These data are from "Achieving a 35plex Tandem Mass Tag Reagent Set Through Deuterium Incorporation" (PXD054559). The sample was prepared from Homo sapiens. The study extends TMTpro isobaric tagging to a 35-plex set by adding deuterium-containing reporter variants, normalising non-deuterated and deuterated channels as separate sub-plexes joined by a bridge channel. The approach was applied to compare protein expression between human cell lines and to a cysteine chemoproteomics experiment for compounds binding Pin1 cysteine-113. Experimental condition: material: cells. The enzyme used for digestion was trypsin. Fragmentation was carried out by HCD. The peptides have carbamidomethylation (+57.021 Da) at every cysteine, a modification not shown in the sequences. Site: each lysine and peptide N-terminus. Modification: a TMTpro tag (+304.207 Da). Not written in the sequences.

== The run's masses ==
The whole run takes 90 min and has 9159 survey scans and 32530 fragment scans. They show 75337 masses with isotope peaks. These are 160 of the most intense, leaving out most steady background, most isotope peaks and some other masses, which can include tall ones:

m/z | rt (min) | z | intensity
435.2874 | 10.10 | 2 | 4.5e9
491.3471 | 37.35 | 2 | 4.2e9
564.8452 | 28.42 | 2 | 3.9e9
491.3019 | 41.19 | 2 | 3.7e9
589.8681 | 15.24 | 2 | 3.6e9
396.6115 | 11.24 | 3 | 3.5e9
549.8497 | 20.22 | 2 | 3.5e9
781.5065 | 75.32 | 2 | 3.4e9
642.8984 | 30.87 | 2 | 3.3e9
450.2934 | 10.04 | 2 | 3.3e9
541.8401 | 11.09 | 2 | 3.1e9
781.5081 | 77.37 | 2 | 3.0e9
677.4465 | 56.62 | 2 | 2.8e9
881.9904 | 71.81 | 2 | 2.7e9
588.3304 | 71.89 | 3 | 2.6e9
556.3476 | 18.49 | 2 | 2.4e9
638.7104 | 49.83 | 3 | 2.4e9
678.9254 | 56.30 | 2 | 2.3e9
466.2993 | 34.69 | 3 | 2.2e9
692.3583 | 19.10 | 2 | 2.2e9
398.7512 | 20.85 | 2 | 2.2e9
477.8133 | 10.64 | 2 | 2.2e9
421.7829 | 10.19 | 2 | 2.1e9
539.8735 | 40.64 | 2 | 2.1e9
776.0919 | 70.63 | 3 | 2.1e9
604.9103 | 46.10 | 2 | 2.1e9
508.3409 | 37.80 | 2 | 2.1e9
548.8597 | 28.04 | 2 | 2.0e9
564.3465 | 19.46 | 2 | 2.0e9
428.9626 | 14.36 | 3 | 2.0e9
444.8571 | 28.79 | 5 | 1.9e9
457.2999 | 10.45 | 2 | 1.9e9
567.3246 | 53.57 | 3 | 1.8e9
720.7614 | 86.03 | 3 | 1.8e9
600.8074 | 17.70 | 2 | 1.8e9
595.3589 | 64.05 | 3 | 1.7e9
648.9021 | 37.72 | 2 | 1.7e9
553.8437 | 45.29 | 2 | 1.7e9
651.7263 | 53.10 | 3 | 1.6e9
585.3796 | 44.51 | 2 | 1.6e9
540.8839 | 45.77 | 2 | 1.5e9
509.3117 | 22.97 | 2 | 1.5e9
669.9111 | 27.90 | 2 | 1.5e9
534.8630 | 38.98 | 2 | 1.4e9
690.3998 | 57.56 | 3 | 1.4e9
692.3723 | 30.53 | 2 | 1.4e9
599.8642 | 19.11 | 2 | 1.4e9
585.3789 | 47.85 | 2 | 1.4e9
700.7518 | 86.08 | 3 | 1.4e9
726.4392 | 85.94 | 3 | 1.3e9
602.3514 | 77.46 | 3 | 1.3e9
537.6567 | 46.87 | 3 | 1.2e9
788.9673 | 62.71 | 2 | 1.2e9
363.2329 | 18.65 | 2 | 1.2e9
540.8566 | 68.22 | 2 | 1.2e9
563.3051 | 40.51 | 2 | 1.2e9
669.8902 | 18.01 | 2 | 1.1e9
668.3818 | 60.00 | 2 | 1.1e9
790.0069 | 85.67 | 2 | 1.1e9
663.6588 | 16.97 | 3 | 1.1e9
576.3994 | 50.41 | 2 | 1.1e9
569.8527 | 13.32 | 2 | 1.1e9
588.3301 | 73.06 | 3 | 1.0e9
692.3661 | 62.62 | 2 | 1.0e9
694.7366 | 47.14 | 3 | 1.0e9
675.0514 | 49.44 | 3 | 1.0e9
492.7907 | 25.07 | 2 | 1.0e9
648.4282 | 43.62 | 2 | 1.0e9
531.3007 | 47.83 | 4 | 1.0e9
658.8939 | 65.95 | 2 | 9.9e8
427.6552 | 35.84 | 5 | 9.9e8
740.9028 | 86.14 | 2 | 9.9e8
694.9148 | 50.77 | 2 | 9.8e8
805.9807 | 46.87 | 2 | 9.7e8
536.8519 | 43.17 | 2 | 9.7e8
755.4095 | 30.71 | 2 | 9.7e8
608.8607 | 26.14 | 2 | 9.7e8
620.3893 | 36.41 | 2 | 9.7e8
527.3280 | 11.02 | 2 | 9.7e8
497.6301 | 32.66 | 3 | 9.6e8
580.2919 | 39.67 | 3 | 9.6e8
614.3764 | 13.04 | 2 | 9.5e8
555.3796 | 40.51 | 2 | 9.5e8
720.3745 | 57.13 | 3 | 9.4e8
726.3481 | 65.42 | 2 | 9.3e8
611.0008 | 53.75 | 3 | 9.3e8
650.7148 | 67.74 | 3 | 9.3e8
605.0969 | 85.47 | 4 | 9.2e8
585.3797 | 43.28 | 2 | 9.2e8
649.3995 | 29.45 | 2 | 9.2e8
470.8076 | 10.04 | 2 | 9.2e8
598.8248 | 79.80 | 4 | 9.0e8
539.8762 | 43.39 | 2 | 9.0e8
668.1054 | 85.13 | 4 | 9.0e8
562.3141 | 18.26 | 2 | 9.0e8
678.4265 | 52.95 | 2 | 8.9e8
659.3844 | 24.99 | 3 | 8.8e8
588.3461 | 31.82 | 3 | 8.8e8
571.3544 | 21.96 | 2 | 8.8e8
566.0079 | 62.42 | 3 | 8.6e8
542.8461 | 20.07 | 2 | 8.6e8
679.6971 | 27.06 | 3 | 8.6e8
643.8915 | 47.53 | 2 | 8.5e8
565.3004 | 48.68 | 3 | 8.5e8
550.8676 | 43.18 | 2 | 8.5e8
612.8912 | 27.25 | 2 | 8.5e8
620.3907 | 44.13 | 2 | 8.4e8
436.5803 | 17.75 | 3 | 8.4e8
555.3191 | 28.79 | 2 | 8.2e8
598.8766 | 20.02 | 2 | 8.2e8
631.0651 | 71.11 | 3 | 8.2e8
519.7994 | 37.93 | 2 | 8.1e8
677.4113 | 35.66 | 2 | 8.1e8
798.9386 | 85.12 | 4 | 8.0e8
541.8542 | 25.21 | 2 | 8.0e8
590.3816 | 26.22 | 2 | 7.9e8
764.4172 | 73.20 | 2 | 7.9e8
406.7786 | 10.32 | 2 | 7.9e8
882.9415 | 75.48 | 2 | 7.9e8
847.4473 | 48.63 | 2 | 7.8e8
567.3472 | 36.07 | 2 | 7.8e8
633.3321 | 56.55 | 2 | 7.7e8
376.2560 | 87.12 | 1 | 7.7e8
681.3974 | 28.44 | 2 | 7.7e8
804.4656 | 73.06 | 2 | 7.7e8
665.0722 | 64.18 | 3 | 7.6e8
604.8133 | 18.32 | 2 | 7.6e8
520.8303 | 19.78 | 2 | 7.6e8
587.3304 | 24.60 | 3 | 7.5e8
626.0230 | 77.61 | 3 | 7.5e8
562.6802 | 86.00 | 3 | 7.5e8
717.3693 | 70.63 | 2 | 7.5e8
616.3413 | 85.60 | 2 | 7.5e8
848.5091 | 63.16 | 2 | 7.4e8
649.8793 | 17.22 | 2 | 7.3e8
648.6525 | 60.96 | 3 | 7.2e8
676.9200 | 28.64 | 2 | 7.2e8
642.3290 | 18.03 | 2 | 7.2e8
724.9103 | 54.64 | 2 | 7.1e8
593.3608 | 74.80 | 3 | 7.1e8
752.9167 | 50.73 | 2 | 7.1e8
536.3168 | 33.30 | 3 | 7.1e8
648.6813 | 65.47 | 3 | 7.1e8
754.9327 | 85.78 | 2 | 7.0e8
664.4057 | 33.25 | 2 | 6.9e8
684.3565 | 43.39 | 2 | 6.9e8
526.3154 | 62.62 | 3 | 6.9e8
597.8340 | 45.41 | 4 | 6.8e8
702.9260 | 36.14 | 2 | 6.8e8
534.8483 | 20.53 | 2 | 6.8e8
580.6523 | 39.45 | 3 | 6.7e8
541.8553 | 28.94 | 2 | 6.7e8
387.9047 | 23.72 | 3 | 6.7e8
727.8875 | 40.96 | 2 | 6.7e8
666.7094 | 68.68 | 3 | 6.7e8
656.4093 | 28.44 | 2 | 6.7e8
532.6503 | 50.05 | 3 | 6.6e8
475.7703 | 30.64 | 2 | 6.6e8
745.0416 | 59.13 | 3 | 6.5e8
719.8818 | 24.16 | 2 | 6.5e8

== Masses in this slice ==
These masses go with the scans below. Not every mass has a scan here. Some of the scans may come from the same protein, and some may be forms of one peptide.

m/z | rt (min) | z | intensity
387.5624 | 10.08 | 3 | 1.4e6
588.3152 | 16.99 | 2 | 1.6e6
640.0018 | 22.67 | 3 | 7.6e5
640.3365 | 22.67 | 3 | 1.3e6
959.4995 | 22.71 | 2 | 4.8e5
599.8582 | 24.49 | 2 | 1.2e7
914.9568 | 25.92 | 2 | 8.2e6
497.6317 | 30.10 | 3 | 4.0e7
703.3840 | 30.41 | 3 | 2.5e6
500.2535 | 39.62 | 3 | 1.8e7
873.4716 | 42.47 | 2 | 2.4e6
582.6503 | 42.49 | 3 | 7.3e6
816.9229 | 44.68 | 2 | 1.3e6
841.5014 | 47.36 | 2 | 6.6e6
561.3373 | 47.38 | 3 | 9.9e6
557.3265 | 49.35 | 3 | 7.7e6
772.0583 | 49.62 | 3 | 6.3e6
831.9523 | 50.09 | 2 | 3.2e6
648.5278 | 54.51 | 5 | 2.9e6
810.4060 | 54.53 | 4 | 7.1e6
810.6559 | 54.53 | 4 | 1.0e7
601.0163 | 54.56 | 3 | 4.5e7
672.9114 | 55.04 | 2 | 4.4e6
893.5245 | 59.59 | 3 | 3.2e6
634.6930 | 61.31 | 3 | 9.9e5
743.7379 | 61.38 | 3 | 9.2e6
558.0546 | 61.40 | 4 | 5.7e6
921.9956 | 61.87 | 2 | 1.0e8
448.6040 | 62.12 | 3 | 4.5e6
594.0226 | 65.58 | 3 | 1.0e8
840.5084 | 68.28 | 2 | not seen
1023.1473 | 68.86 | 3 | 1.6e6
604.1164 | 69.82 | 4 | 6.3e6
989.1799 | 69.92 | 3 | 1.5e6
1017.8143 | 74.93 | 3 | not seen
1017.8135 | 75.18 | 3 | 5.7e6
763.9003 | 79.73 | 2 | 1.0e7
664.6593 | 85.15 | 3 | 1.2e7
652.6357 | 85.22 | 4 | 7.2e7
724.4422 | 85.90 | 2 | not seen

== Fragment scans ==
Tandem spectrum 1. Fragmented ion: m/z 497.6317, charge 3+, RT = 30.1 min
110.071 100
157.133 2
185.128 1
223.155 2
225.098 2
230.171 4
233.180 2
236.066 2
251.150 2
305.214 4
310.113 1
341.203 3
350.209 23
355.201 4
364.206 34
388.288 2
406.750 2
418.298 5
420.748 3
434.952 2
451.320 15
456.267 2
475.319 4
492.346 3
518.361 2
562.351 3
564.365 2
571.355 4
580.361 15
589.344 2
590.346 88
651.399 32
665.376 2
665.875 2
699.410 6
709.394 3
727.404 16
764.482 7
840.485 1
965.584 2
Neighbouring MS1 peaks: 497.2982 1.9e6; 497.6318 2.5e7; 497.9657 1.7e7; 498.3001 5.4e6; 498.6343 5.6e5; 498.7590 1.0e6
Potential peptides:
#1 LGDHLAEK - confident, 99%
Labelled peaks: 451.320 [y1]; 580.361 [y2]; 651.399 [y3]; 764.482 [y4]; 418.298 [b1]; 475.319 [b2]; 590.346 [b3]; 727.404 [b4]; 364.206 [b4++]; 840.485 [b5]; 420.748 [b5++]; 456.267 [b6++]; 709.394 [b4-H2O]; 355.201 [b4-H2O++]; 562.351 [a3]; 699.410 [a4]; 157.133 [int LA-CO]; 185.128 [int LA]; 223.155 [int HL-CO]; 251.150 [int HL]; 310.113 [int GDH]; 110.071 [imm(H)]; 305.214 [cleaved tag]

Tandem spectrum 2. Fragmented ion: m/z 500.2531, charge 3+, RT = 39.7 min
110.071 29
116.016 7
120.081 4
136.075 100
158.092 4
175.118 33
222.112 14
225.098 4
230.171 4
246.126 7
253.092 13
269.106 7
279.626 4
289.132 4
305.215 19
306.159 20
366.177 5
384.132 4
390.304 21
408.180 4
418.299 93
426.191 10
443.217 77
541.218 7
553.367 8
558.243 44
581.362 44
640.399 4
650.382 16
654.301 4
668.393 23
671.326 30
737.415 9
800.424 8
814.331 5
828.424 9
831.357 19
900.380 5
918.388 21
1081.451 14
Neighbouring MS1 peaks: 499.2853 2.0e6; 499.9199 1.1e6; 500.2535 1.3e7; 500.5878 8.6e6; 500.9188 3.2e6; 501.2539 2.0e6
Potential peptides:
#1 LYSCLDHMR - confident, 99%
Labelled peaks: 175.118 [y1]; 306.159 [y2]; 443.217 [y3]; 222.112 [y3++]; 558.243 [y4]; 279.626 [y4++]; 671.326 [y5]; 831.357 [y6]; 918.388 [y7]; 1081.451 [y8]; 418.299 [b1]; 581.362 [b2]; 668.393 [b3]; 828.424 [b4]; 158.092 [y1-NH3]; 289.132 [y2-NH3]; 426.191 [y3-NH3]; 541.218 [y4-NH3]; 654.301 [y5-NH3]; 814.331 [y6-NH3]; 900.380 [y7-H2O]; 650.382 [b3-H2O]; 390.304 [a1]; 553.367 [a2]; 640.399 [a3]; 800.424 [a4]; 225.098 [int DH-CO]; 253.092 [int DH]; 269.106 [int HM]; 366.177 [int LDH]; 384.132 [int DHM]; 110.071 [imm(H)]; 136.075 [imm(Y)]; 305.215 [cleaved tag]

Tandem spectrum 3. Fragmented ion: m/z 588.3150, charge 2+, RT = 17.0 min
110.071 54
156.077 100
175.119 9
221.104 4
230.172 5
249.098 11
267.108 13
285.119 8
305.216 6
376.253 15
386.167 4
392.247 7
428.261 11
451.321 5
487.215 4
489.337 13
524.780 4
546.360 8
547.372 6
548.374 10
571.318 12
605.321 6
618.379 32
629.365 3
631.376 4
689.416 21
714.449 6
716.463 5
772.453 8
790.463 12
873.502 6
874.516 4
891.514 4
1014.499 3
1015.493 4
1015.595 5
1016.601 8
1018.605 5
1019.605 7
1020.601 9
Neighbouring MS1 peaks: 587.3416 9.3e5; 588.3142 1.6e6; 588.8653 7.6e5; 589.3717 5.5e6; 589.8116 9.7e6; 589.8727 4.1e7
Potential peptides:
#1 ALEATTEH - confident, 99%
Labelled peaks: 156.077 [y1]; 285.119 [y2]; 386.167 [y3]; 487.215 [y4]; 376.253 [b1]; 489.337 [b2]; 618.379 [b3]; 689.416 [b4]; 790.463 [b5]; 891.514 [b6]; 267.108 [y2-H2O]; 772.453 [b5-H2O]; 873.502 [b6-H2O]; 110.071 [imm(H)]; 305.216 [cleaved tag]

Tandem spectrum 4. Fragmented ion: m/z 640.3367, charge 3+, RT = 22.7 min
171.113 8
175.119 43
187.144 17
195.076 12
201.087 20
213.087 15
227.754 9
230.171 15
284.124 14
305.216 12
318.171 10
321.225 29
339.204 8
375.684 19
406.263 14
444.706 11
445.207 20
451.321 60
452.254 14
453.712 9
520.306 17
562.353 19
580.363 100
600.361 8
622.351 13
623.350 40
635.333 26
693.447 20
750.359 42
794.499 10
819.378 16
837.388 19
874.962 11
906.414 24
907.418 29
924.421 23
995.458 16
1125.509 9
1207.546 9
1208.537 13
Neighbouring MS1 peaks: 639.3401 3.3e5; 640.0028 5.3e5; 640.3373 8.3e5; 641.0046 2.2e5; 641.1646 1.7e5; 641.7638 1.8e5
Potential peptides:
#1 TNDDSSAETIEK with an M+1 precursor - confident, 99%
Labelled peaks: 451.321 [y1]; 580.363 [y2]; 693.447 [y3]; 794.499 [y4]; 406.263 [b1]; 520.306 [b2]; 635.333 [b3]; 750.359 [b4]; 837.388 [b5]; 924.421 [b6]; 995.458 [b7]; 562.353 [y2-H2O]; 819.378 [b5-H2O]; 906.414 [b6-H2O]; 1207.546 [b9-H2O]; 201.087 [int AE]; 305.216 [cleaved tag]; 907.418 [b6-H2O isotope]

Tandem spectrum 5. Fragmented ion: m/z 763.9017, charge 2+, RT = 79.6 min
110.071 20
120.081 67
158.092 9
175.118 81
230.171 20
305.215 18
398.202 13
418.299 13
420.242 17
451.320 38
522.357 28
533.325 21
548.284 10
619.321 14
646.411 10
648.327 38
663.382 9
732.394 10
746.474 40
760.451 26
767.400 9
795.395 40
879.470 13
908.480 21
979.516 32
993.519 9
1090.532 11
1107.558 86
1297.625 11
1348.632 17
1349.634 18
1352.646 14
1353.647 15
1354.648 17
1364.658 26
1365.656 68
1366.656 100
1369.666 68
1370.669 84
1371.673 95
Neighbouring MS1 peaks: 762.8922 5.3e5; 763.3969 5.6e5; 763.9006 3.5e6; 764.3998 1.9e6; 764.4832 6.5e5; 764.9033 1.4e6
Potential peptides:
#1 DNNFLAMLER - confident, 99%
Labelled peaks: 175.118 [y1]; 548.284 [y4]; 619.321 [y5]; 879.470 [y7]; 993.519 [y8]; 1107.558 [y9]; 420.242 [b1]; 648.327 [b3]; 795.395 [b4]; 908.480 [b5]; 979.516 [b6]; 158.092 [y1-NH3]; 1090.532 [y9-NH3]; 767.400 [a4]; 120.081 [imm(F)]; 305.215 [cleaved tag]

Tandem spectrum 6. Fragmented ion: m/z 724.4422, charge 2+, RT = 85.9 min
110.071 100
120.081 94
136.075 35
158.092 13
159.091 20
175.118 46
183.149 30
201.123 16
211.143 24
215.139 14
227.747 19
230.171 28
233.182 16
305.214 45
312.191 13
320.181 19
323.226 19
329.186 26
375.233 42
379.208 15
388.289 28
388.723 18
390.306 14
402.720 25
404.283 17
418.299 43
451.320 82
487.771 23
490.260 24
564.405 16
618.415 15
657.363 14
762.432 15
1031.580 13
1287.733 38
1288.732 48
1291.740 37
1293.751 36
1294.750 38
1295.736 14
Potential peptides:
#1 LSLLLNDISR - confident, 99%
Labelled peaks: 175.118 [y1]; 375.233 [y3]; 490.260 [y4]; 418.299 [b1]; 618.415 [b3]; 158.092 [y1-NH3]; 390.306 [a1]; 305.214 [cleaved tag]

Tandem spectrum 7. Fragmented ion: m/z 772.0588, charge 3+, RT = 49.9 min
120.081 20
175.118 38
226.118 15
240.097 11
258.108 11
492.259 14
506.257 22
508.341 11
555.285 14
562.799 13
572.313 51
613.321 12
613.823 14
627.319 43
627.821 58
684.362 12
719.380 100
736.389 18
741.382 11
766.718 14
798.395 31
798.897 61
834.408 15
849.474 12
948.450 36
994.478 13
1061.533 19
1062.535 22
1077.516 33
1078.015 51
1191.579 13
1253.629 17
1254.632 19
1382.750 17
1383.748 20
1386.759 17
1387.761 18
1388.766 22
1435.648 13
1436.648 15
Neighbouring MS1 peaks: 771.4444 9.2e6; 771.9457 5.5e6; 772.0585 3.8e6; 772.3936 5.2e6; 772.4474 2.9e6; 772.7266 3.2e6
Potential peptides:
#1 RYEEELEINDFPQTAR - confident, 99%
Labelled peaks: 175.118 [y1]; 572.313 [y5]; 719.380 [y6]; 834.408 [y7]; 948.450 [y8]; 1061.533 [y9]; 506.257 [b5++]; 562.799 [b6++]; 1253.629 [b7]; 627.319 [b7++]; 798.395 [b10++]; 555.285 [y5-NH3]; 736.389 [b3-NH3]; 994.478 [b5-NH3]; 226.118 [int PQ]; 120.081 [imm(F)]; 627.821 [b7++ isotope]; 1062.535 [y9 isotope]; 1254.632 [b7 isotope]

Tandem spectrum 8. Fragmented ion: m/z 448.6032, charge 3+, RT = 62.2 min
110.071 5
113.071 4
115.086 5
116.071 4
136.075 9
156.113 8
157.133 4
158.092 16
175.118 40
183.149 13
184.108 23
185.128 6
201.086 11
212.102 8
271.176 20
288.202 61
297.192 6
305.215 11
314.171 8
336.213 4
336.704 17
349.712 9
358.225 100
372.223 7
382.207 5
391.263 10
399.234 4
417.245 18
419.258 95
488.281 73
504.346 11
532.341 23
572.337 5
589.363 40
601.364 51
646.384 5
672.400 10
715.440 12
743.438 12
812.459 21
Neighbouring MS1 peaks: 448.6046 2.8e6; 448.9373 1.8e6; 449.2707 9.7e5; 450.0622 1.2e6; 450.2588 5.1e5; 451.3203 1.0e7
Potential peptides:
#1 NLGT[Dehydrated]ALAELR - probable, 90%
Labelled peaks: 175.118 [y1]; 288.202 [y2]; 417.245 [y3]; 488.281 [y4]; 601.364 [y5]; 336.704 [y6++]; 812.459 [y8]; 419.258 [b1]; 532.341 [b2]; 589.363 [b3]; 672.400 [b4]; 743.438 [b5]; 158.092 [y1-NH3]; 271.176 [y2-NH3]; 399.234 [y3-H2O]; 572.337 [b3-NH3]; 391.263 [a1]; 504.346 [a2]; 715.440 [a5]; 157.133 [int AL-CO]; 185.128 [int AL]; 201.086 [int AE]; 212.102 [int GT[Dehydrated]A]; 314.171 [int LAE]; 305.215 [cleaved tag]

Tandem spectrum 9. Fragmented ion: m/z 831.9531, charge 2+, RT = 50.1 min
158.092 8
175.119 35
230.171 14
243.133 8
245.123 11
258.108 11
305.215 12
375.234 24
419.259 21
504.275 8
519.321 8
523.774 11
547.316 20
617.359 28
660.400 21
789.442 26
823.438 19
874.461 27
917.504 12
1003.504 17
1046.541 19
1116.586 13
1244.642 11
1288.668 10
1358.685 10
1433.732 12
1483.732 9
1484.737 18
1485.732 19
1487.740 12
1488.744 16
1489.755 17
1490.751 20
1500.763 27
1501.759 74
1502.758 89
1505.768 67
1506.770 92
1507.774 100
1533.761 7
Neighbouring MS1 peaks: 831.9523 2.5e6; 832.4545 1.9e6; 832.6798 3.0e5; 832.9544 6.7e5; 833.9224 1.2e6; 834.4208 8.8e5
Potential peptides:
#1 NQLEQELELSR - confident, 99%
Labelled peaks: 175.119 [y1]; 375.234 [y3]; 504.275 [y4]; 617.359 [y5]; 874.461 [y7]; 1003.504 [y8]; 1116.586 [y9]; 1244.642 [y10]; 419.259 [b1]; 547.316 [b2]; 660.400 [b3]; 789.442 [b4]; 917.504 [b5]; 1046.541 [b6]; 1288.668 [b8]; 158.092 [y1-NH3]; 245.123 [y2-NH3]; 519.321 [a2]; 823.438 [prec-NH3++]; 305.215 [cleaved tag]

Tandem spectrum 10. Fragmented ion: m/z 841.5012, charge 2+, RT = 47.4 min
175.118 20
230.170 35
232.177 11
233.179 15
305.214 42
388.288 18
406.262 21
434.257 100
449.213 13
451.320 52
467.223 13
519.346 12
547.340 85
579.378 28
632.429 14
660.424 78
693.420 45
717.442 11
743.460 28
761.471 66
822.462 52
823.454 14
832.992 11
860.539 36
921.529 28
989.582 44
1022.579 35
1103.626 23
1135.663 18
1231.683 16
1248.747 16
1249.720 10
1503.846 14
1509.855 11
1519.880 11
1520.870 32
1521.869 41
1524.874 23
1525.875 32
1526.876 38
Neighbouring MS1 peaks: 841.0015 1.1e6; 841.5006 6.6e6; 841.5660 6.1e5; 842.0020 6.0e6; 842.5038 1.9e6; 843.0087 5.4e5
Potential peptides:
#1 ELLTVENQK - confident, 99%
Labelled peaks: 451.320 [y1]; 579.378 [y2]; 693.420 [y3]; 822.462 [y4]; 921.529 [y5]; 1022.579 [y6]; 1135.663 [y7]; 1248.747 [y8]; 434.257 [b1]; 547.340 [b2]; 660.424 [b3]; 761.471 [b4]; 860.539 [b5]; 989.582 [b6]; 1103.626 [b7]; 1231.683 [b8]; 743.460 [b4-H2O]; 406.262 [a1]; 519.346 [a2]; 632.429 [a3]; 832.992 [prec-NH3++]; 305.214 [cleaved tag]

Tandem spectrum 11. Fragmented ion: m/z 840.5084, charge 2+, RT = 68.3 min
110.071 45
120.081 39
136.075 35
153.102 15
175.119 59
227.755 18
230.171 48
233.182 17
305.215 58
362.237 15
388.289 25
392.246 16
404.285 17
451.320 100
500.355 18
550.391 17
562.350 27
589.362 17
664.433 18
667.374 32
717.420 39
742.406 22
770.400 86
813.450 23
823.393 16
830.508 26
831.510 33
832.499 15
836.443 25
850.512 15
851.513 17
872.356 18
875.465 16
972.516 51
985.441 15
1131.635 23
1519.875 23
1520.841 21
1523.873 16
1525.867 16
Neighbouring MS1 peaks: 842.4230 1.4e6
Potential peptides:
#1 GLNQIWNVK - probable, 95%
Labelled peaks: 451.320 [y1]; 550.391 [y2]; 664.433 [y3]; 850.512 [y4]; 362.237 [b1]; 589.362 [b3]; 717.420 [b4]; 830.508 [b5]; 832.499 [y4-H2O]; 831.510 [prec-H2O++]; 305.215 [cleaved tag]; 851.513 [y4 isotope]

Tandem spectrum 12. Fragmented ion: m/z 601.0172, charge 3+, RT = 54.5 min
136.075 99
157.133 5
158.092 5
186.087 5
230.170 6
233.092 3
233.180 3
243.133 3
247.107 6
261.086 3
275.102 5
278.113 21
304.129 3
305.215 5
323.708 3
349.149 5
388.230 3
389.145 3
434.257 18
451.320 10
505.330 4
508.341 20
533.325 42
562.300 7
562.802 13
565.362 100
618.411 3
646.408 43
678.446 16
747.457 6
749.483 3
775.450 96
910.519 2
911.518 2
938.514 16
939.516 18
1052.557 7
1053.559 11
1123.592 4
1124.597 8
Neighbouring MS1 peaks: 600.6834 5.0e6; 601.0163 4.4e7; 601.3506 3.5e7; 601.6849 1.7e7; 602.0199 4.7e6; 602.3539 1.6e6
Potential peptides:
#1 EVLEYNAIGGK - confident, 99%
Labelled peaks: 451.320 [y1]; 508.341 [y2]; 565.362 [y3]; 678.446 [y4]; 749.483 [y5]; 434.257 [b1]; 533.325 [b2]; 646.408 [b3]; 775.450 [b4]; 938.514 [b5]; 1052.557 [b6]; 1123.592 [b7]; 505.330 [a2]; 618.411 [a3]; 747.457 [a4]; 910.519 [a5]; 158.092 [int NA-CO]; 186.087 [int NA]; 243.133 [int LE]; 278.113 [int YN]; 349.149 [int YNA]; 136.075 [imm(Y)]; 305.215 [cleaved tag]; 911.518 [a5 isotope]; 939.516 [b5 isotope]

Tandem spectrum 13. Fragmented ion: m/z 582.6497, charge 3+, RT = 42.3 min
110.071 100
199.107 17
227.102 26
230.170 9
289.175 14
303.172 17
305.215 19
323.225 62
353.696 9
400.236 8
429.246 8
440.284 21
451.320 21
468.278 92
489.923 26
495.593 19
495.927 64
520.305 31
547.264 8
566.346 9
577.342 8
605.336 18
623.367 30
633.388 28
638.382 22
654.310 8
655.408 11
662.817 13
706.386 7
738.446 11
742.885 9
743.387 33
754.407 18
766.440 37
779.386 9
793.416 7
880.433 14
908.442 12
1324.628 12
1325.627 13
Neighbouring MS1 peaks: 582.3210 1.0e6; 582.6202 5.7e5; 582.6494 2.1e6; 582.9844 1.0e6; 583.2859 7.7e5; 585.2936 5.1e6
Potential peptides:
#1 YLGQPEMGDK - confident, 99%
Labelled peaks: 451.320 [y1]; 566.346 [y2]; 623.367 [y3]; 754.407 [y4]; 468.278 [b1]; 638.382 [b3]; 766.440 [b4]; 440.284 [a1]; 738.446 [a4]; 305.215 [cleaved tag]

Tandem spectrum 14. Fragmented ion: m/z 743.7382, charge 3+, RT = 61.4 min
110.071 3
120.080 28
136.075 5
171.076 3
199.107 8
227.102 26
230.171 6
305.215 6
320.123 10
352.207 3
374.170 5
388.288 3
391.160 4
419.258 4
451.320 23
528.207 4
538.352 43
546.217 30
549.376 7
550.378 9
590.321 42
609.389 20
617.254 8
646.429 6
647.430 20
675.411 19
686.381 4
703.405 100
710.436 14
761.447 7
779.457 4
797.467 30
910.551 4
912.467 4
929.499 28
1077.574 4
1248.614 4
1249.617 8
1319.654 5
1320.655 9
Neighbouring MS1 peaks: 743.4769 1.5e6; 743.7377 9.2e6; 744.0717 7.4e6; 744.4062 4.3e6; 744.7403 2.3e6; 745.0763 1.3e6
Potential peptides:
#1 NGNLPEFGDAISTASK - confident, 99%
Labelled peaks: 451.320 [y1]; 538.352 [y2]; 609.389 [y3]; 710.436 [y4]; 797.467 [y5]; 910.551 [y6]; 419.258 [b1]; 590.321 [b3]; 703.405 [b4]; 929.499 [b6]; 1248.614 [b9]; 1319.654 [b10]; 779.457 [y5-H2O]; 686.381 [b4-NH3]; 912.467 [b6-NH3]; 675.411 [a4]; 199.107 [int PE-CO]; 227.102 [int PE]; 320.123 [int FGD]; 374.170 [int PEF]; 391.160 [int FGDA]; 546.217 [int PEFGD]; 617.254 [int PEFGDA]; 120.080 [imm(F)]; 305.215 [cleaved tag]

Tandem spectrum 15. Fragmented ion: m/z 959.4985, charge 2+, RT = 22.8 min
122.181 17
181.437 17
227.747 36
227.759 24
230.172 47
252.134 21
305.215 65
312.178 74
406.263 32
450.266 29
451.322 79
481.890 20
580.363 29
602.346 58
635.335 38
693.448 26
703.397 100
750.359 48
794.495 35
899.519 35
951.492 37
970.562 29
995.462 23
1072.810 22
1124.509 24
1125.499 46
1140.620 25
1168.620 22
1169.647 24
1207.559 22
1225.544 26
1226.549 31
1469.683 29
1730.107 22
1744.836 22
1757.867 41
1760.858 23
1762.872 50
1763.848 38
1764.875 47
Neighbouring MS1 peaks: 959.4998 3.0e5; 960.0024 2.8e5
Potential peptides:
#1 TNDDSSAETIEK - confident, 99%
Labelled peaks: 451.322 [y1]; 580.363 [y2]; 693.448 [y3]; 794.495 [y4]; 406.263 [b1]; 635.335 [b3]; 750.359 [b4]; 995.462 [b7]; 1124.509 [b8]; 1225.544 [b9]; 305.215 [cleaved tag]; 1226.549 [b9 isotope]

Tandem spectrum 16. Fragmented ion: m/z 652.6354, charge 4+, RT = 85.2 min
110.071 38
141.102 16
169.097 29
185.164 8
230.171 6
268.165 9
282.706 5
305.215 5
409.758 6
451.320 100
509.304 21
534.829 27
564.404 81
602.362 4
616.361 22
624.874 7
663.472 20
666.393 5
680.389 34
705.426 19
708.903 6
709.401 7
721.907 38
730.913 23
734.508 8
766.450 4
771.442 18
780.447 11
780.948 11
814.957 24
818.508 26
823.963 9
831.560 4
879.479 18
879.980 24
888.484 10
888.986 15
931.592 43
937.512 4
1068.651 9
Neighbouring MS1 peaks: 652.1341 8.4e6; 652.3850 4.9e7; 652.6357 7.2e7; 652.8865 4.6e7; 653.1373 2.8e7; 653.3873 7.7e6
Potential peptides:
#1 GFPVLLHYQTVSEPAVIK with an M+1 precursor - confident, 99%
Labelled peaks: 451.320 [y1]; 564.404 [y2]; 282.706 [y2++]; 663.472 [y3]; 734.508 [y4]; 831.560 [y5]; 509.304 [b2]; 705.426 [b4]; 818.508 [b5]; 931.592 [b6]; 1068.651 [b7]; 534.829 [b7++]; 616.361 [b8++]; 680.389 [b9++]; 730.913 [b10++]; 780.447 [b11++]; 823.963 [b12++]; 888.484 [b13++]; 721.907 [b10-H2O++]; 771.442 [b11-H2O++]; 814.957 [b12-H2O++]; 879.479 [b13-H2O++]; 879.980 [b13-NH3++]; 141.102 [int PA-CO]; 169.097 [int PA]; 268.165 [int PAV]; 110.071 [imm(H)]; 305.215 [cleaved tag]; 780.948 [b11++ isotope]; 888.986 [b13++ isotope]

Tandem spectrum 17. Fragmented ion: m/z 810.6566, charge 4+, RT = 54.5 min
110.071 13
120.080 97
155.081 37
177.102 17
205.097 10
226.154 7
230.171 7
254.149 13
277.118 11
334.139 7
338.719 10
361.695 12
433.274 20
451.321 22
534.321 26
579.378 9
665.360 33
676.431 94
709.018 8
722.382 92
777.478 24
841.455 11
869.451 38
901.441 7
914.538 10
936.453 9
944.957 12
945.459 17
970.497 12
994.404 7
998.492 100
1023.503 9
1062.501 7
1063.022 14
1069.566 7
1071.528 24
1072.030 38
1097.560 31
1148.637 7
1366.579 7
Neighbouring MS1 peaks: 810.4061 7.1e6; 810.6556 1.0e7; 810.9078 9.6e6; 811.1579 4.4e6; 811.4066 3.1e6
Potential peptides:
#1 QTMGFEVPGVSSEENGHSFHTPQK with an M+1 precursor - probable, 95%
Labelled peaks: 451.321 [y1]; 579.378 [y2]; 676.431 [y3]; 338.719 [y3++]; 777.478 [y4]; 914.538 [y5]; 1148.637 [y7]; 901.441 [y13++]; 944.957 [y14++]; 1071.528 [y17++]; 433.274 [b1]; 534.321 [b2]; 665.360 [b3]; 722.382 [b4]; 869.451 [b5]; 998.492 [b6]; 1097.560 [b7]; 936.453 [y14-NH3++]; 1063.022 [y17-NH3++]; 841.455 [a5]; 970.497 [a6]; 1069.566 [a7]; 155.081 [int PG]; 177.102 [int GF-CO]; 205.097 [int GF]; 254.149 [int VPG]; 277.118 [int FE]; 334.139 [int GFE]; 110.071 [imm(H)]; 120.080 [imm(F)]; 945.459 [y14++ isotope]; 1072.030 [y17++ isotope]

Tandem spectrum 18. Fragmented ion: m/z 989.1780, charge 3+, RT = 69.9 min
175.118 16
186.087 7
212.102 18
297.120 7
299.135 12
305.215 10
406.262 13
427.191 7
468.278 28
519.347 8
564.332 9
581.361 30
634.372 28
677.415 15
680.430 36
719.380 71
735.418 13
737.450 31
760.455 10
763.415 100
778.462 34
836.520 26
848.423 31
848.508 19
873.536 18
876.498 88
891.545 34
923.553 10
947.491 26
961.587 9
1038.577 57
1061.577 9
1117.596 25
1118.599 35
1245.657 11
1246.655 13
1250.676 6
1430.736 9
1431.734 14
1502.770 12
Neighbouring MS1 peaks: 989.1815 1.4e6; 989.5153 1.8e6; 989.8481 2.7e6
Potential peptides:
#1 YLVGVSDPNSQAGQQGLVEPTQFAR - confident, 99%
Labelled peaks: 175.118 [y1]; 719.380 [y6]; 848.423 [y7]; 947.491 [y8]; 1117.596 [y10]; 1245.657 [y11]; 1430.736 [y13]; 468.278 [b1]; 581.361 [b2]; 680.430 [b3]; 737.450 [b4]; 836.520 [b5]; 923.553 [b6]; 1038.577 [b7]; 186.087 [int GQ]; 212.102 [int PN]; 299.135 [int PNS]; 427.191 [int PNSQ]; 305.215 [cleaved tag]; 1246.655 [y11 isotope]; 1431.734 [y13 isotope]

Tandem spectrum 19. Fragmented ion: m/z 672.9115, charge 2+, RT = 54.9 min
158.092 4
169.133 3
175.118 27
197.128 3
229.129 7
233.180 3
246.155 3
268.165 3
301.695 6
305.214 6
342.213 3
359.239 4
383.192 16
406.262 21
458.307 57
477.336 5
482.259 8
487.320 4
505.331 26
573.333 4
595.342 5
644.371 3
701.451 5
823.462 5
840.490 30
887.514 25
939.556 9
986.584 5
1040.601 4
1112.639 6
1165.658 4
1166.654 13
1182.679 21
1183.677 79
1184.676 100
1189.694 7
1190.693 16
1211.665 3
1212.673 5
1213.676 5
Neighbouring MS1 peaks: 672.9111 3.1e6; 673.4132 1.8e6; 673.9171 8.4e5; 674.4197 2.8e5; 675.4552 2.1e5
Potential peptides:
#1 TVPVADVLAR - confident, 99%
Labelled peaks: 175.118 [y1]; 246.155 [y2]; 359.239 [y3]; 458.307 [y4]; 573.333 [y5]; 644.371 [y6]; 840.490 [y8]; 939.556 [y9]; 406.262 [b1]; 505.331 [b2]; 701.451 [b4]; 887.514 [b6]; 986.584 [b7]; 158.092 [y1-NH3]; 229.129 [y2-NH3]; 342.213 [y3-NH3]; 823.462 [y8-NH3]; 487.320 [b2-H2O]; 477.336 [a2]; 169.133 [int VP-CO]; 197.128 [int VP]; 268.165 [int PVA]; 383.192 [int PVAD]; 482.259 [int PVADV]; 595.342 [int PVADVL]; 305.214 [cleaved tag]

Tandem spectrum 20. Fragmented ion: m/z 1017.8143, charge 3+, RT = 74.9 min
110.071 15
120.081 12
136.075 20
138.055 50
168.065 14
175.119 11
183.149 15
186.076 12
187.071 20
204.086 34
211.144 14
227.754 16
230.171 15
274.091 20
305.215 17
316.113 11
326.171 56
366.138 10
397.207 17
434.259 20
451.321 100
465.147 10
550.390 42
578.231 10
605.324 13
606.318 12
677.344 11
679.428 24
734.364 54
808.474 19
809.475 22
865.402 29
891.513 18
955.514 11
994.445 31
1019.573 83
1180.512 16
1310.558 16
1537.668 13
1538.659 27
Potential peptides:
#1 EGNEMEGEELDPLDAYM[Oxidation]EEVK - confident, 99%
Labelled peaks: 451.321 [y1]; 550.390 [y2]; 679.428 [y3]; 808.474 [y4]; 955.514 [y5]; 434.259 [b1]; 605.324 [b3]; 734.364 [b4]; 865.402 [b5]; 994.445 [b6]; 1180.512 [b8]; 1537.668 [b11]; 891.513 [y5-CH4SO]; 183.149 [int PL-CO]; 187.071 [int EG]; 211.144 [int PL]; 316.113 [int EGE]; 326.171 [int LDP]; 397.207 [int PLDA]; 136.075 [imm(Y)]; 305.215 [cleaved tag]

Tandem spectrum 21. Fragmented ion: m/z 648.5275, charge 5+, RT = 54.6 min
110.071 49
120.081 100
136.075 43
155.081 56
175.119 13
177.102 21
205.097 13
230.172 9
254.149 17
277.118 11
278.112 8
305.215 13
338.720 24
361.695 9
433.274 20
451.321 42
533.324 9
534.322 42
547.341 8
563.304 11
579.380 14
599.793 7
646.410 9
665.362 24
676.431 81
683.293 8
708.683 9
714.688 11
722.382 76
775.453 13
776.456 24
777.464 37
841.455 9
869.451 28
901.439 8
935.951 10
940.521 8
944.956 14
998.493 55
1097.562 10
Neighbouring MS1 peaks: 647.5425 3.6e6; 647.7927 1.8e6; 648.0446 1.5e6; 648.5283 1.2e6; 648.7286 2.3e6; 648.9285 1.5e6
Potential peptides:
#1 QTMGFEVPGVSSEENGHSFHTPQK - confident, 99%
Labelled peaks: 451.321 [y1]; 579.380 [y2]; 676.431 [y3]; 338.720 [y3++]; 901.439 [y13++]; 944.956 [y14++]; 714.688 [y17+++]; 433.274 [b1]; 534.322 [b2]; 665.362 [b3]; 722.382 [b4]; 869.451 [b5]; 998.493 [b6]; 1097.562 [b7]; 935.951 [y14-H2O++]; 841.455 [a5]; 155.081 [int PG]; 177.102 [int GF-CO]; 205.097 [int GF]; 254.149 [int VPG]; 277.118 [int FE]; 110.071 [imm(H)]; 120.081 [imm(F)]; 305.215 [cleaved tag]

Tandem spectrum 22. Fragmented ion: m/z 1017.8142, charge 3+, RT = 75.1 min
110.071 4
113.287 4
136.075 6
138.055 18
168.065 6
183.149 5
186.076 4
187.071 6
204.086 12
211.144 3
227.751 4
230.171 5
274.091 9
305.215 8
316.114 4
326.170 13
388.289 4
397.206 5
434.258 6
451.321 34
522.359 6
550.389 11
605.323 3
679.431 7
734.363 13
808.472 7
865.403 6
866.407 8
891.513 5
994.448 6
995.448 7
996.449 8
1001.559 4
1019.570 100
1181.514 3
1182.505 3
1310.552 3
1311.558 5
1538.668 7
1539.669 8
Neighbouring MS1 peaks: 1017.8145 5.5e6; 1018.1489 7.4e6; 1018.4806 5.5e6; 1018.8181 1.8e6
The same precursor as scan 20 and at about the same time. The peaks in common include scan 20's b3, b4, b5, b6, y1, y2, y3 and y4.
Potential peptides:
#1 EGNEMEGEELDPLDAYM[Oxidation]EEVK - probable, 90%
Labelled peaks: 451.321 [y1]; 550.389 [y2]; 679.431 [y3]; 808.472 [y4]; 434.258 [b1]; 605.323 [b3]; 734.363 [b4]; 865.403 [b5]; 994.448 [b6]; 891.513 [y5-CH4SO]; 316.114 [int EGE]; 326.170 [int LDP]; 397.206 [int PLDA]; 136.075 [imm(Y)]; 305.215 [cleaved tag]; 995.448 [b6 isotope]; 996.449 [b6 2nd isotope]

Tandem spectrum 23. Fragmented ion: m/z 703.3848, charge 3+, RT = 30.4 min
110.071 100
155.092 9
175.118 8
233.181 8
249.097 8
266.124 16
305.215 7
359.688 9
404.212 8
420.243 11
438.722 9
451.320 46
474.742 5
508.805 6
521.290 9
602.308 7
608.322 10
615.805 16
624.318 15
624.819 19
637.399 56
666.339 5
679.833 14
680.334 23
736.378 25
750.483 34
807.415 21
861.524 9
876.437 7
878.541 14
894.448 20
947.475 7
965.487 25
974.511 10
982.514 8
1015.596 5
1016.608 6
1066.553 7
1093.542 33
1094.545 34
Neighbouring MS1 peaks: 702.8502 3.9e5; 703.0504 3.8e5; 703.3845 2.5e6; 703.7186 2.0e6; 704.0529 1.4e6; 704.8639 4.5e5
Potential peptides:
#1 DTSQASAQHQLWK - confident, 99%
Labelled peaks: 451.320 [y1]; 637.399 [y2]; 750.483 [y3]; 878.541 [y4]; 1015.596 [y5]; 420.243 [b1]; 521.290 [b2]; 608.322 [b3]; 736.378 [b4]; 807.415 [b5]; 894.448 [b6]; 965.487 [b7]; 1093.542 [b8]; 615.805 [b9++]; 679.833 [b10++]; 861.524 [y4-NH3]; 876.437 [b6-H2O]; 947.475 [b7-H2O]; 266.124 [int QH]; 110.071 [imm(H)]; 305.215 [cleaved tag]; 1016.608 [y5 isotope]; 1094.545 [b8 isotope]

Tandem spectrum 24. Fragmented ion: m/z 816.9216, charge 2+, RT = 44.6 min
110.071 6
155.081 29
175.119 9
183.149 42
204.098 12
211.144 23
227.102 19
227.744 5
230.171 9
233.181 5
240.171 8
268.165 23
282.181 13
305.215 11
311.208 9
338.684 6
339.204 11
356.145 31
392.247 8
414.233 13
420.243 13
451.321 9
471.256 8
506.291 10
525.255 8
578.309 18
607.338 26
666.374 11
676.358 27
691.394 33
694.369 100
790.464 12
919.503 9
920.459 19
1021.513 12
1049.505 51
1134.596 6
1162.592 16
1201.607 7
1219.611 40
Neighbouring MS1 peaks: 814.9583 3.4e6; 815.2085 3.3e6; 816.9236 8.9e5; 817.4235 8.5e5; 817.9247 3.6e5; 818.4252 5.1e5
Potential peptides:
#1 SNTSPEELGPLAN - confident, 99%
Labelled peaks: 204.098 [y2]; 414.233 [y4]; 471.256 [y5]; 392.247 [b1]; 506.291 [b2]; 607.338 [b3]; 694.369 [b4]; 920.459 [b6]; 1049.505 [b7]; 1162.592 [b8]; 1219.611 [b9]; 676.358 [b4-H2O]; 1201.607 [b9-H2O]; 666.374 [a4]; 1021.513 [a7]; 1134.596 [a8]; 155.081 [int GP]; 183.149 [int PL-CO]; 211.144 [int PL]; 227.102 [int PE]; 268.165 [int LGP]; 282.181 [int PLA]; 339.204 [int GPLA]; 356.145 [int PEE]; 305.215 [cleaved tag]

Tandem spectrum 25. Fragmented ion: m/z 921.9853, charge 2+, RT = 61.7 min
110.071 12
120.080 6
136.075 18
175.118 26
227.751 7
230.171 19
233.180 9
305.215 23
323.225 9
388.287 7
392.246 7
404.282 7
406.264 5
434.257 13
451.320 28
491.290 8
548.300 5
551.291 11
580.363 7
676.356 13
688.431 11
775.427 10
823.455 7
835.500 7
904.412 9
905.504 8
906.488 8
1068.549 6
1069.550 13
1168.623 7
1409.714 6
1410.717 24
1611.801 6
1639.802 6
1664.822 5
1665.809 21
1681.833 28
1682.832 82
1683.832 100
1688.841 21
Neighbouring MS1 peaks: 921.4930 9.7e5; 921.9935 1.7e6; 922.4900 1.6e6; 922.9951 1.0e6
Potential peptides:
#1 EGGQVYGTLGGMLTR - probable, 90%
Labelled peaks: 175.118 [y1]; 1068.549 [y10]; 1409.714 [y14]; 434.257 [b1]; 548.300 [b3]; 676.356 [b4]; 775.427 [b5]; 406.264 [a1]; 136.075 [imm(Y)]; 305.215 [cleaved tag]

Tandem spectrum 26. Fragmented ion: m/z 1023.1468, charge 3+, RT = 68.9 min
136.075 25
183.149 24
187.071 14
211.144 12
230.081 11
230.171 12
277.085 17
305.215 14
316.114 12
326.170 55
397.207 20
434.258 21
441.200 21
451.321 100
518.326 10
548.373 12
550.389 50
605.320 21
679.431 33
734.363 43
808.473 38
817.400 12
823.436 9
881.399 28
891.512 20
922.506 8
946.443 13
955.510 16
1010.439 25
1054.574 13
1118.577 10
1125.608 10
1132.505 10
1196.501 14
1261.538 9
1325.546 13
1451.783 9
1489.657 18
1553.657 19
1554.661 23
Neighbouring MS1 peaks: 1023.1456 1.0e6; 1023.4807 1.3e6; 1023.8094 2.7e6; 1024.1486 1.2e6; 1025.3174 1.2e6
Relative to scan 20, this peptide measures about 16.00 Da heavier. Shared peaks include that scan's b1, b3, b4, y1, y2, y3, y4 and y5. Shifted by that mass: that scan's b5 to 881.399, b6 to 1010.439, b8 to 1196.501, b11 to 1553.657.
Potential peptides:
#1 EGNEM[Oxidation]EGEELDPLDAYM[Oxidation]EEVK - confident, 99%
Labelled peaks: 451.321 [y1]; 550.389 [y2]; 679.431 [y3]; 808.473 [y4]; 955.510 [y5]; 1118.577 [y6]; 434.258 [b1]; 605.320 [b3]; 734.363 [b4]; 881.399 [b5]; 1010.439 [b6]; 1196.501 [b8]; 1325.546 [b9]; 1553.657 [b11]; 891.512 [y5-CH4SO]; 1054.574 [y6-CH4SO]; 1125.608 [y7-CH4SO]; 817.400 [b5-CH4SO]; 946.443 [b6-CH4SO]; 1132.505 [b8-CH4SO]; 1489.657 [b11-CH4SO]; 183.149 [int PL-CO]; 187.071 [int EG]; 211.144 [int PL]; 277.085 [int EM[Oxidation]]; 316.114 [int EGE]; 326.170 [int LDP]; 397.207 [int PLDA]; 441.200 [int DPLD]; 136.075 [imm(Y)]; 305.215 [cleaved tag]; 1554.661 [b11 isotope]

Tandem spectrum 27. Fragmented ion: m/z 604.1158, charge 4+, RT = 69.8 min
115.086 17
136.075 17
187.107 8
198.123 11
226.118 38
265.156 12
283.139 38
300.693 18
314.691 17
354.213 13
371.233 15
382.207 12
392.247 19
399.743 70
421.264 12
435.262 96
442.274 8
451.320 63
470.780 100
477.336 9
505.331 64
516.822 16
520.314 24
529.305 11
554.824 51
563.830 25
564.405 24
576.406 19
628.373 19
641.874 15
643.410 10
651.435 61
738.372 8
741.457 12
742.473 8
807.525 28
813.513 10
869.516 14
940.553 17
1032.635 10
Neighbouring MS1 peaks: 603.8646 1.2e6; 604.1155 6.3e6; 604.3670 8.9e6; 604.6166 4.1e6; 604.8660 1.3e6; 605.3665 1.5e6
Potential peptides:
#1 HSVLGAAVSVGVPQGVSLK - confident, 99%
Labelled peaks: 451.320 [y1]; 564.405 [y2]; 651.435 [y3]; 807.525 [y5]; 1032.635 [y7]; 516.822 [y7++]; 442.274 [b1]; 529.305 [b2]; 265.156 [b2++]; 628.373 [b3]; 314.691 [b3++]; 741.457 [b4]; 371.233 [b4++]; 399.743 [b5++]; 869.516 [b6]; 435.262 [b6++]; 940.553 [b7]; 470.780 [b7++]; 520.314 [b8++]; 563.830 [b9++]; 641.874 [b11++]; 554.824 [b9-H2O++]; 187.107 [int SV]; 198.123 [int PQ-CO]; 226.118 [int PQ]; 283.139 [int PQG]; 382.207 [int GVPQ]

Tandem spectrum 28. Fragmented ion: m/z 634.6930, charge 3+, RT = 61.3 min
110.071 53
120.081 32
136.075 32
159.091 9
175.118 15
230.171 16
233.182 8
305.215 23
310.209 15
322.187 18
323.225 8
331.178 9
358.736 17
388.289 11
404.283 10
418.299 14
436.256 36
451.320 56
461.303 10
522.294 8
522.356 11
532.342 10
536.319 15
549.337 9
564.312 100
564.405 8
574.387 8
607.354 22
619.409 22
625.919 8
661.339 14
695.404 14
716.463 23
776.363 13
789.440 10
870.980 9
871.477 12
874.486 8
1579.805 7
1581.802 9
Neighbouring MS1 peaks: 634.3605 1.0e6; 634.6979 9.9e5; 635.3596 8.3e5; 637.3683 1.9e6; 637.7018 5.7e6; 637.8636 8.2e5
Potential peptides:
#1 GSDPPWELPPAK - probable, 90%
Labelled peaks: 451.320 [y1]; 522.356 [y2]; 619.409 [y3]; 310.209 [y3++]; 716.463 [y4]; 358.736 [y4++]; 159.091 [imm(W)]; 305.215 [cleaved tag]

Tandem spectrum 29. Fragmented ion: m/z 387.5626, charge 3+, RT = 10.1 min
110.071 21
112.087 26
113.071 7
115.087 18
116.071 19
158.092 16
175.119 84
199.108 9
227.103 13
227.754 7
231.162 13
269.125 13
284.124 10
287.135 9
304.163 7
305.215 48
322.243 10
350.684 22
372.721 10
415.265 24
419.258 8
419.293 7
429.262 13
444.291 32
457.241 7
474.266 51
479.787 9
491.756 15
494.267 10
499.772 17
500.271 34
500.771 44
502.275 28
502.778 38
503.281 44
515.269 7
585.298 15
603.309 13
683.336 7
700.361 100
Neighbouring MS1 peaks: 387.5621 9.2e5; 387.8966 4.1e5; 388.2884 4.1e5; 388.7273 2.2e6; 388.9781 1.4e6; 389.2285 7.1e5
Potential peptides:
#1 RPEGIER - confident, 99%
Labelled peaks: 175.119 [y1]; 304.163 [y2]; 474.266 [y4]; 603.309 [y5]; 700.361 [y6]; 350.684 [y6++]; 231.162 [b1++]; 372.721 [b4++]; 429.262 [b5++]; 158.092 [y1-NH3]; 287.135 [y2-NH3]; 457.241 [y4-NH3]; 585.298 [y5-H2O]; 683.336 [y6-NH3]; 199.108 [int PE-CO]; 227.103 [int PE]; 284.124 [int PEG]; 112.087 [imm(R-NH3)]; 305.215 [cleaved tag]

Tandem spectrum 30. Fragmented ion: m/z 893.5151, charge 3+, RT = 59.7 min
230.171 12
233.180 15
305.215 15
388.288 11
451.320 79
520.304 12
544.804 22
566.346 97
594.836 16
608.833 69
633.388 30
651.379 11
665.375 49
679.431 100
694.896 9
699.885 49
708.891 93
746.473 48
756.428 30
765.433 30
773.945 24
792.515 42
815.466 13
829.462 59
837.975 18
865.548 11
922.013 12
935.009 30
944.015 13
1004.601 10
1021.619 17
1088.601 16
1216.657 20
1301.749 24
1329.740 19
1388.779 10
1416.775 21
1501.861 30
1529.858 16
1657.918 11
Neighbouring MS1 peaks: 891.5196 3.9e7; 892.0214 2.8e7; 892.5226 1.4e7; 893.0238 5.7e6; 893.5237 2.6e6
Potential peptides:
#1 IREQQEQLSLQQTIIDK - confident, 99%
Labelled peaks: 451.320 [y1]; 566.346 [y2]; 679.431 [y3]; 792.515 [y4]; 1021.619 [y6]; 1088.601 [b6]; 544.804 [b6++]; 1216.657 [b7]; 608.833 [b7++]; 1329.740 [b8]; 665.375 [b8++]; 1416.775 [b9]; 708.891 [b9++]; 1529.858 [b10]; 765.433 [b10++]; 1657.918 [b11]; 829.462 [b11++]; 944.015 [b13++]; 1004.601 [y6-NH3]; 699.885 [b9-H2O++]; 756.428 [b10-H2O++]; 935.009 [b13-H2O++]; 1301.749 [a8]; 1388.779 [a9]; 1501.861 [a10]; 305.215 [cleaved tag]

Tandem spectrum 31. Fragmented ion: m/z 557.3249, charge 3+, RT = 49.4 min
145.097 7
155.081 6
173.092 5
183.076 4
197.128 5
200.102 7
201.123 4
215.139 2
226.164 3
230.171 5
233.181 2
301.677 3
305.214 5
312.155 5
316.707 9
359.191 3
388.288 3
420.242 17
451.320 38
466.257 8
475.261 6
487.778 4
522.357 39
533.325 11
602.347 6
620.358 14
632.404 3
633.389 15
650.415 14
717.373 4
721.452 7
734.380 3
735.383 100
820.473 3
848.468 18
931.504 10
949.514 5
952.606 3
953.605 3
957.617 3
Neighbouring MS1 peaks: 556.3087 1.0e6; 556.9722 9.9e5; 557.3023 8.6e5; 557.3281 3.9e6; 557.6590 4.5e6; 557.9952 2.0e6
Potential peptides:
#1 DLSDLTAQAK - confident, 99%
Labelled peaks: 451.320 [y1]; 226.164 [y1++]; 522.357 [y2]; 650.415 [y3]; 721.452 [y4]; 420.242 [b1]; 533.325 [b2]; 620.358 [b3]; 735.383 [b4]; 848.468 [b5]; 949.514 [b6]; 632.404 [y3-H2O]; 633.389 [y3-NH3]; 602.347 [b3-H2O]; 717.373 [b4-H2O]; 931.504 [b6-H2O]; 820.473 [a5]; 145.097 [int TA-CO]; 155.081 [int TA-H2O]; 173.092 [int TA]; 197.128 [int LT-H2O]; 200.102 [int AQ]; 201.123 [int LS]; 215.139 [int LT]; 305.214 [cleaved tag]

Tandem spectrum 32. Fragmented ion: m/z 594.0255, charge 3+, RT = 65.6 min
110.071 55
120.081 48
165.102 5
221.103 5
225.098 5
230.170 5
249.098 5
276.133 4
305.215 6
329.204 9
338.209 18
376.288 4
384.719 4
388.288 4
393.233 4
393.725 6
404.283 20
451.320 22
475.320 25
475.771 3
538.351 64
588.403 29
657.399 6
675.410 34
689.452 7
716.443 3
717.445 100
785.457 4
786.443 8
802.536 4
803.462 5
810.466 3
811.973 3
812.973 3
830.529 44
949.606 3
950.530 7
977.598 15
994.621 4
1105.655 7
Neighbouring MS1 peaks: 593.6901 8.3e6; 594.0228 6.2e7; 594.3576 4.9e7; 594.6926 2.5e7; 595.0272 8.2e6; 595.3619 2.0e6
Potential peptides:
#1 VALEIFQHSK - confident, 99%
Labelled peaks: 451.320 [y1]; 538.351 [y2]; 675.410 [y3]; 338.209 [y3++]; 803.462 [y4]; 950.530 [y5]; 475.771 [y5++]; 404.283 [b1]; 475.320 [b2]; 588.403 [b3]; 717.445 [b4]; 830.529 [b5]; 977.598 [b6]; 1105.655 [b7]; 657.399 [y3-H2O]; 329.204 [y3-H2O++]; 785.457 [y4-H2O]; 786.443 [y4-NH3]; 393.233 [y4-H2O++]; 393.725 [y4-NH3++]; 376.288 [a1]; 689.452 [a4]; 802.536 [a5]; 949.606 [a6]; 225.098 [int HS]; 276.133 [int FQ]; 110.071 [imm(H)]; 120.081 [imm(F)]; 305.215 [cleaved tag]

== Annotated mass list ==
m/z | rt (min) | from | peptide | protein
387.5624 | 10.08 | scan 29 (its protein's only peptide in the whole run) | RPEGIER | STEEP1 (rests on one peptide)
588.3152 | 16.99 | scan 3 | ALEATTEH | TLN1
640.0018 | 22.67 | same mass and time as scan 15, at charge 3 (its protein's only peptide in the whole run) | TNDDSSAETIEK | RPGR (rests on one peptide)
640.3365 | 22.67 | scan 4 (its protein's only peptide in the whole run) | TNDDSSAETIEK with an M+1 precursor | RPGR (rests on one peptide)
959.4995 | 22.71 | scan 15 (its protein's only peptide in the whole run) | TNDDSSAETIEK | RPGR (rests on one peptide)
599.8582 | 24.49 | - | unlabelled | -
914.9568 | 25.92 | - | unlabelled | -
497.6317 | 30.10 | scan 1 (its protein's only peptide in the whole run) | LGDHLAEK | VIRMA (rests on one peptide)
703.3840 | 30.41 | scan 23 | DTSQASAQHQLWK | FAM83G
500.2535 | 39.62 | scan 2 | LYSCLDHMR | HBS1L
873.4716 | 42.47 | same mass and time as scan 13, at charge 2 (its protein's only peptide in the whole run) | YLGQPEMGDK | MED18 (rests on one peptide)
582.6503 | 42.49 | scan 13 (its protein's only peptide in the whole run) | YLGQPEMGDK | MED18 (rests on one peptide)
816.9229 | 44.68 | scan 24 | SNTSPEELGPLAN | TLN1
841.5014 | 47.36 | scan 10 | ELLTVENQK | CLIP1
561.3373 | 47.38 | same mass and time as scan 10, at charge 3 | ELLTVENQK | CLIP1
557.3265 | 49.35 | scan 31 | DLSDLTAQAK | CEP128
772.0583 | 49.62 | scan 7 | RYEEELEINDFPQTAR | DDX46
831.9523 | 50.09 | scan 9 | NQLEQELELSR | CEP128
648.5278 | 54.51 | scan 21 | QTMGFEVPGVSSEENGHSFHTPQK | HBS1L
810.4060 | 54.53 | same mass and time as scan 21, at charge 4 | QTMGFEVPGVSSEENGHSFHTPQK | HBS1L
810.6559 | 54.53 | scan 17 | QTMGFEVPGVSSEENGHSFHTPQK with an M+1 precursor | HBS1L
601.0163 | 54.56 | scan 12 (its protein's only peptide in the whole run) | EVLEYNAIGGK | FDPS (rests on one peptide)
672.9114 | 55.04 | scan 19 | TVPVADVLAR | FAM83G
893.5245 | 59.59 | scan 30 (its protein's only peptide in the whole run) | IREQQEQLSLQQTIIDK | TANK (rests on one peptide)
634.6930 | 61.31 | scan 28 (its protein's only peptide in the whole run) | GSDPPWELPPAK | ALKBH4 (rests on one peptide)
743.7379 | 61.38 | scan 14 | NGNLPEFGDAISTASK | TLN1
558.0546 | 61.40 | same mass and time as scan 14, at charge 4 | NGNLPEFGDAISTASK | TLN1
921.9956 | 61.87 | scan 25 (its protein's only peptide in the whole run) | EGGQVYGTLGGMLTR | PSMB9 (rests on one peptide)
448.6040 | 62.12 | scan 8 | NLGT[Dehydrated]ALAELR | TLN1
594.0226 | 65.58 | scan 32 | VALEIFQHSK | MRPL39
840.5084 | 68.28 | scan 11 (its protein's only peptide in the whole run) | GLNQIWNVK | FXN (rests on one peptide)
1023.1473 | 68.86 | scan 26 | EGNEM[Oxidation]EGEELDPLDAYM[Oxidation]EEVK | DDX46
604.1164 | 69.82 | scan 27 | HSVLGAAVSVGVPQGVSLK | DNAJC11
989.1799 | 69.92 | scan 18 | YLVGVSDPNSQAGQQGLVEPTQFAR | TLN1
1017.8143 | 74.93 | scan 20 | EGNEMEGEELDPLDAYM[Oxidation]EEVK | DDX46
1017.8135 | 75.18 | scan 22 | EGNEMEGEELDPLDAYM[Oxidation]EEVK | DDX46
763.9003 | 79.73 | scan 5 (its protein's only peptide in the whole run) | DNNFLAMLER | METTL21A (rests on one peptide)
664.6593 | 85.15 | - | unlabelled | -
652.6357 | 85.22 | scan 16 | GFPVLLHYQTVSEPAVIK with an M+1 precursor | HBS1L
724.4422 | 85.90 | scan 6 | LSLLLNDISR | TRIP13

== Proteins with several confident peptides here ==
- Scans 2, 16, 17 and 21: 3 peptides of HBS1-like protein (HBS1L, Q9Y450). These scans cover residues 81-89, 172-195 and 597-614 of its 684 residues.
- Scans 3, 8, 14, 18 and 24: 5 peptides of Talin-1 (TLN1, Q9Y490). These scans cover residues 1026-1035, 1416-1431, 1445-1469, 1875-1887 and 2145-2152 of its 2541 residues.
- Scans 7, 20, 22 and 26: 2 peptides of Probable ATP-dependent RNA helicase DDX46 (DDX46, Q7L014). These scans cover residues 216-236 and 931-946 of its 1031 residues.
- Scans 9 and 31: 2 peptides of Centrosomal protein of 128 kDa (CEP128, Q6ZU80). These scans cover residues 282-292 and 664-673 of its 1094 residues.
- Scans 19 and 23: 2 peptides of Protein FAM83G (FAM83G, A6ND36). These scans cover residues 451-463 and 509-518 of its 823 residues.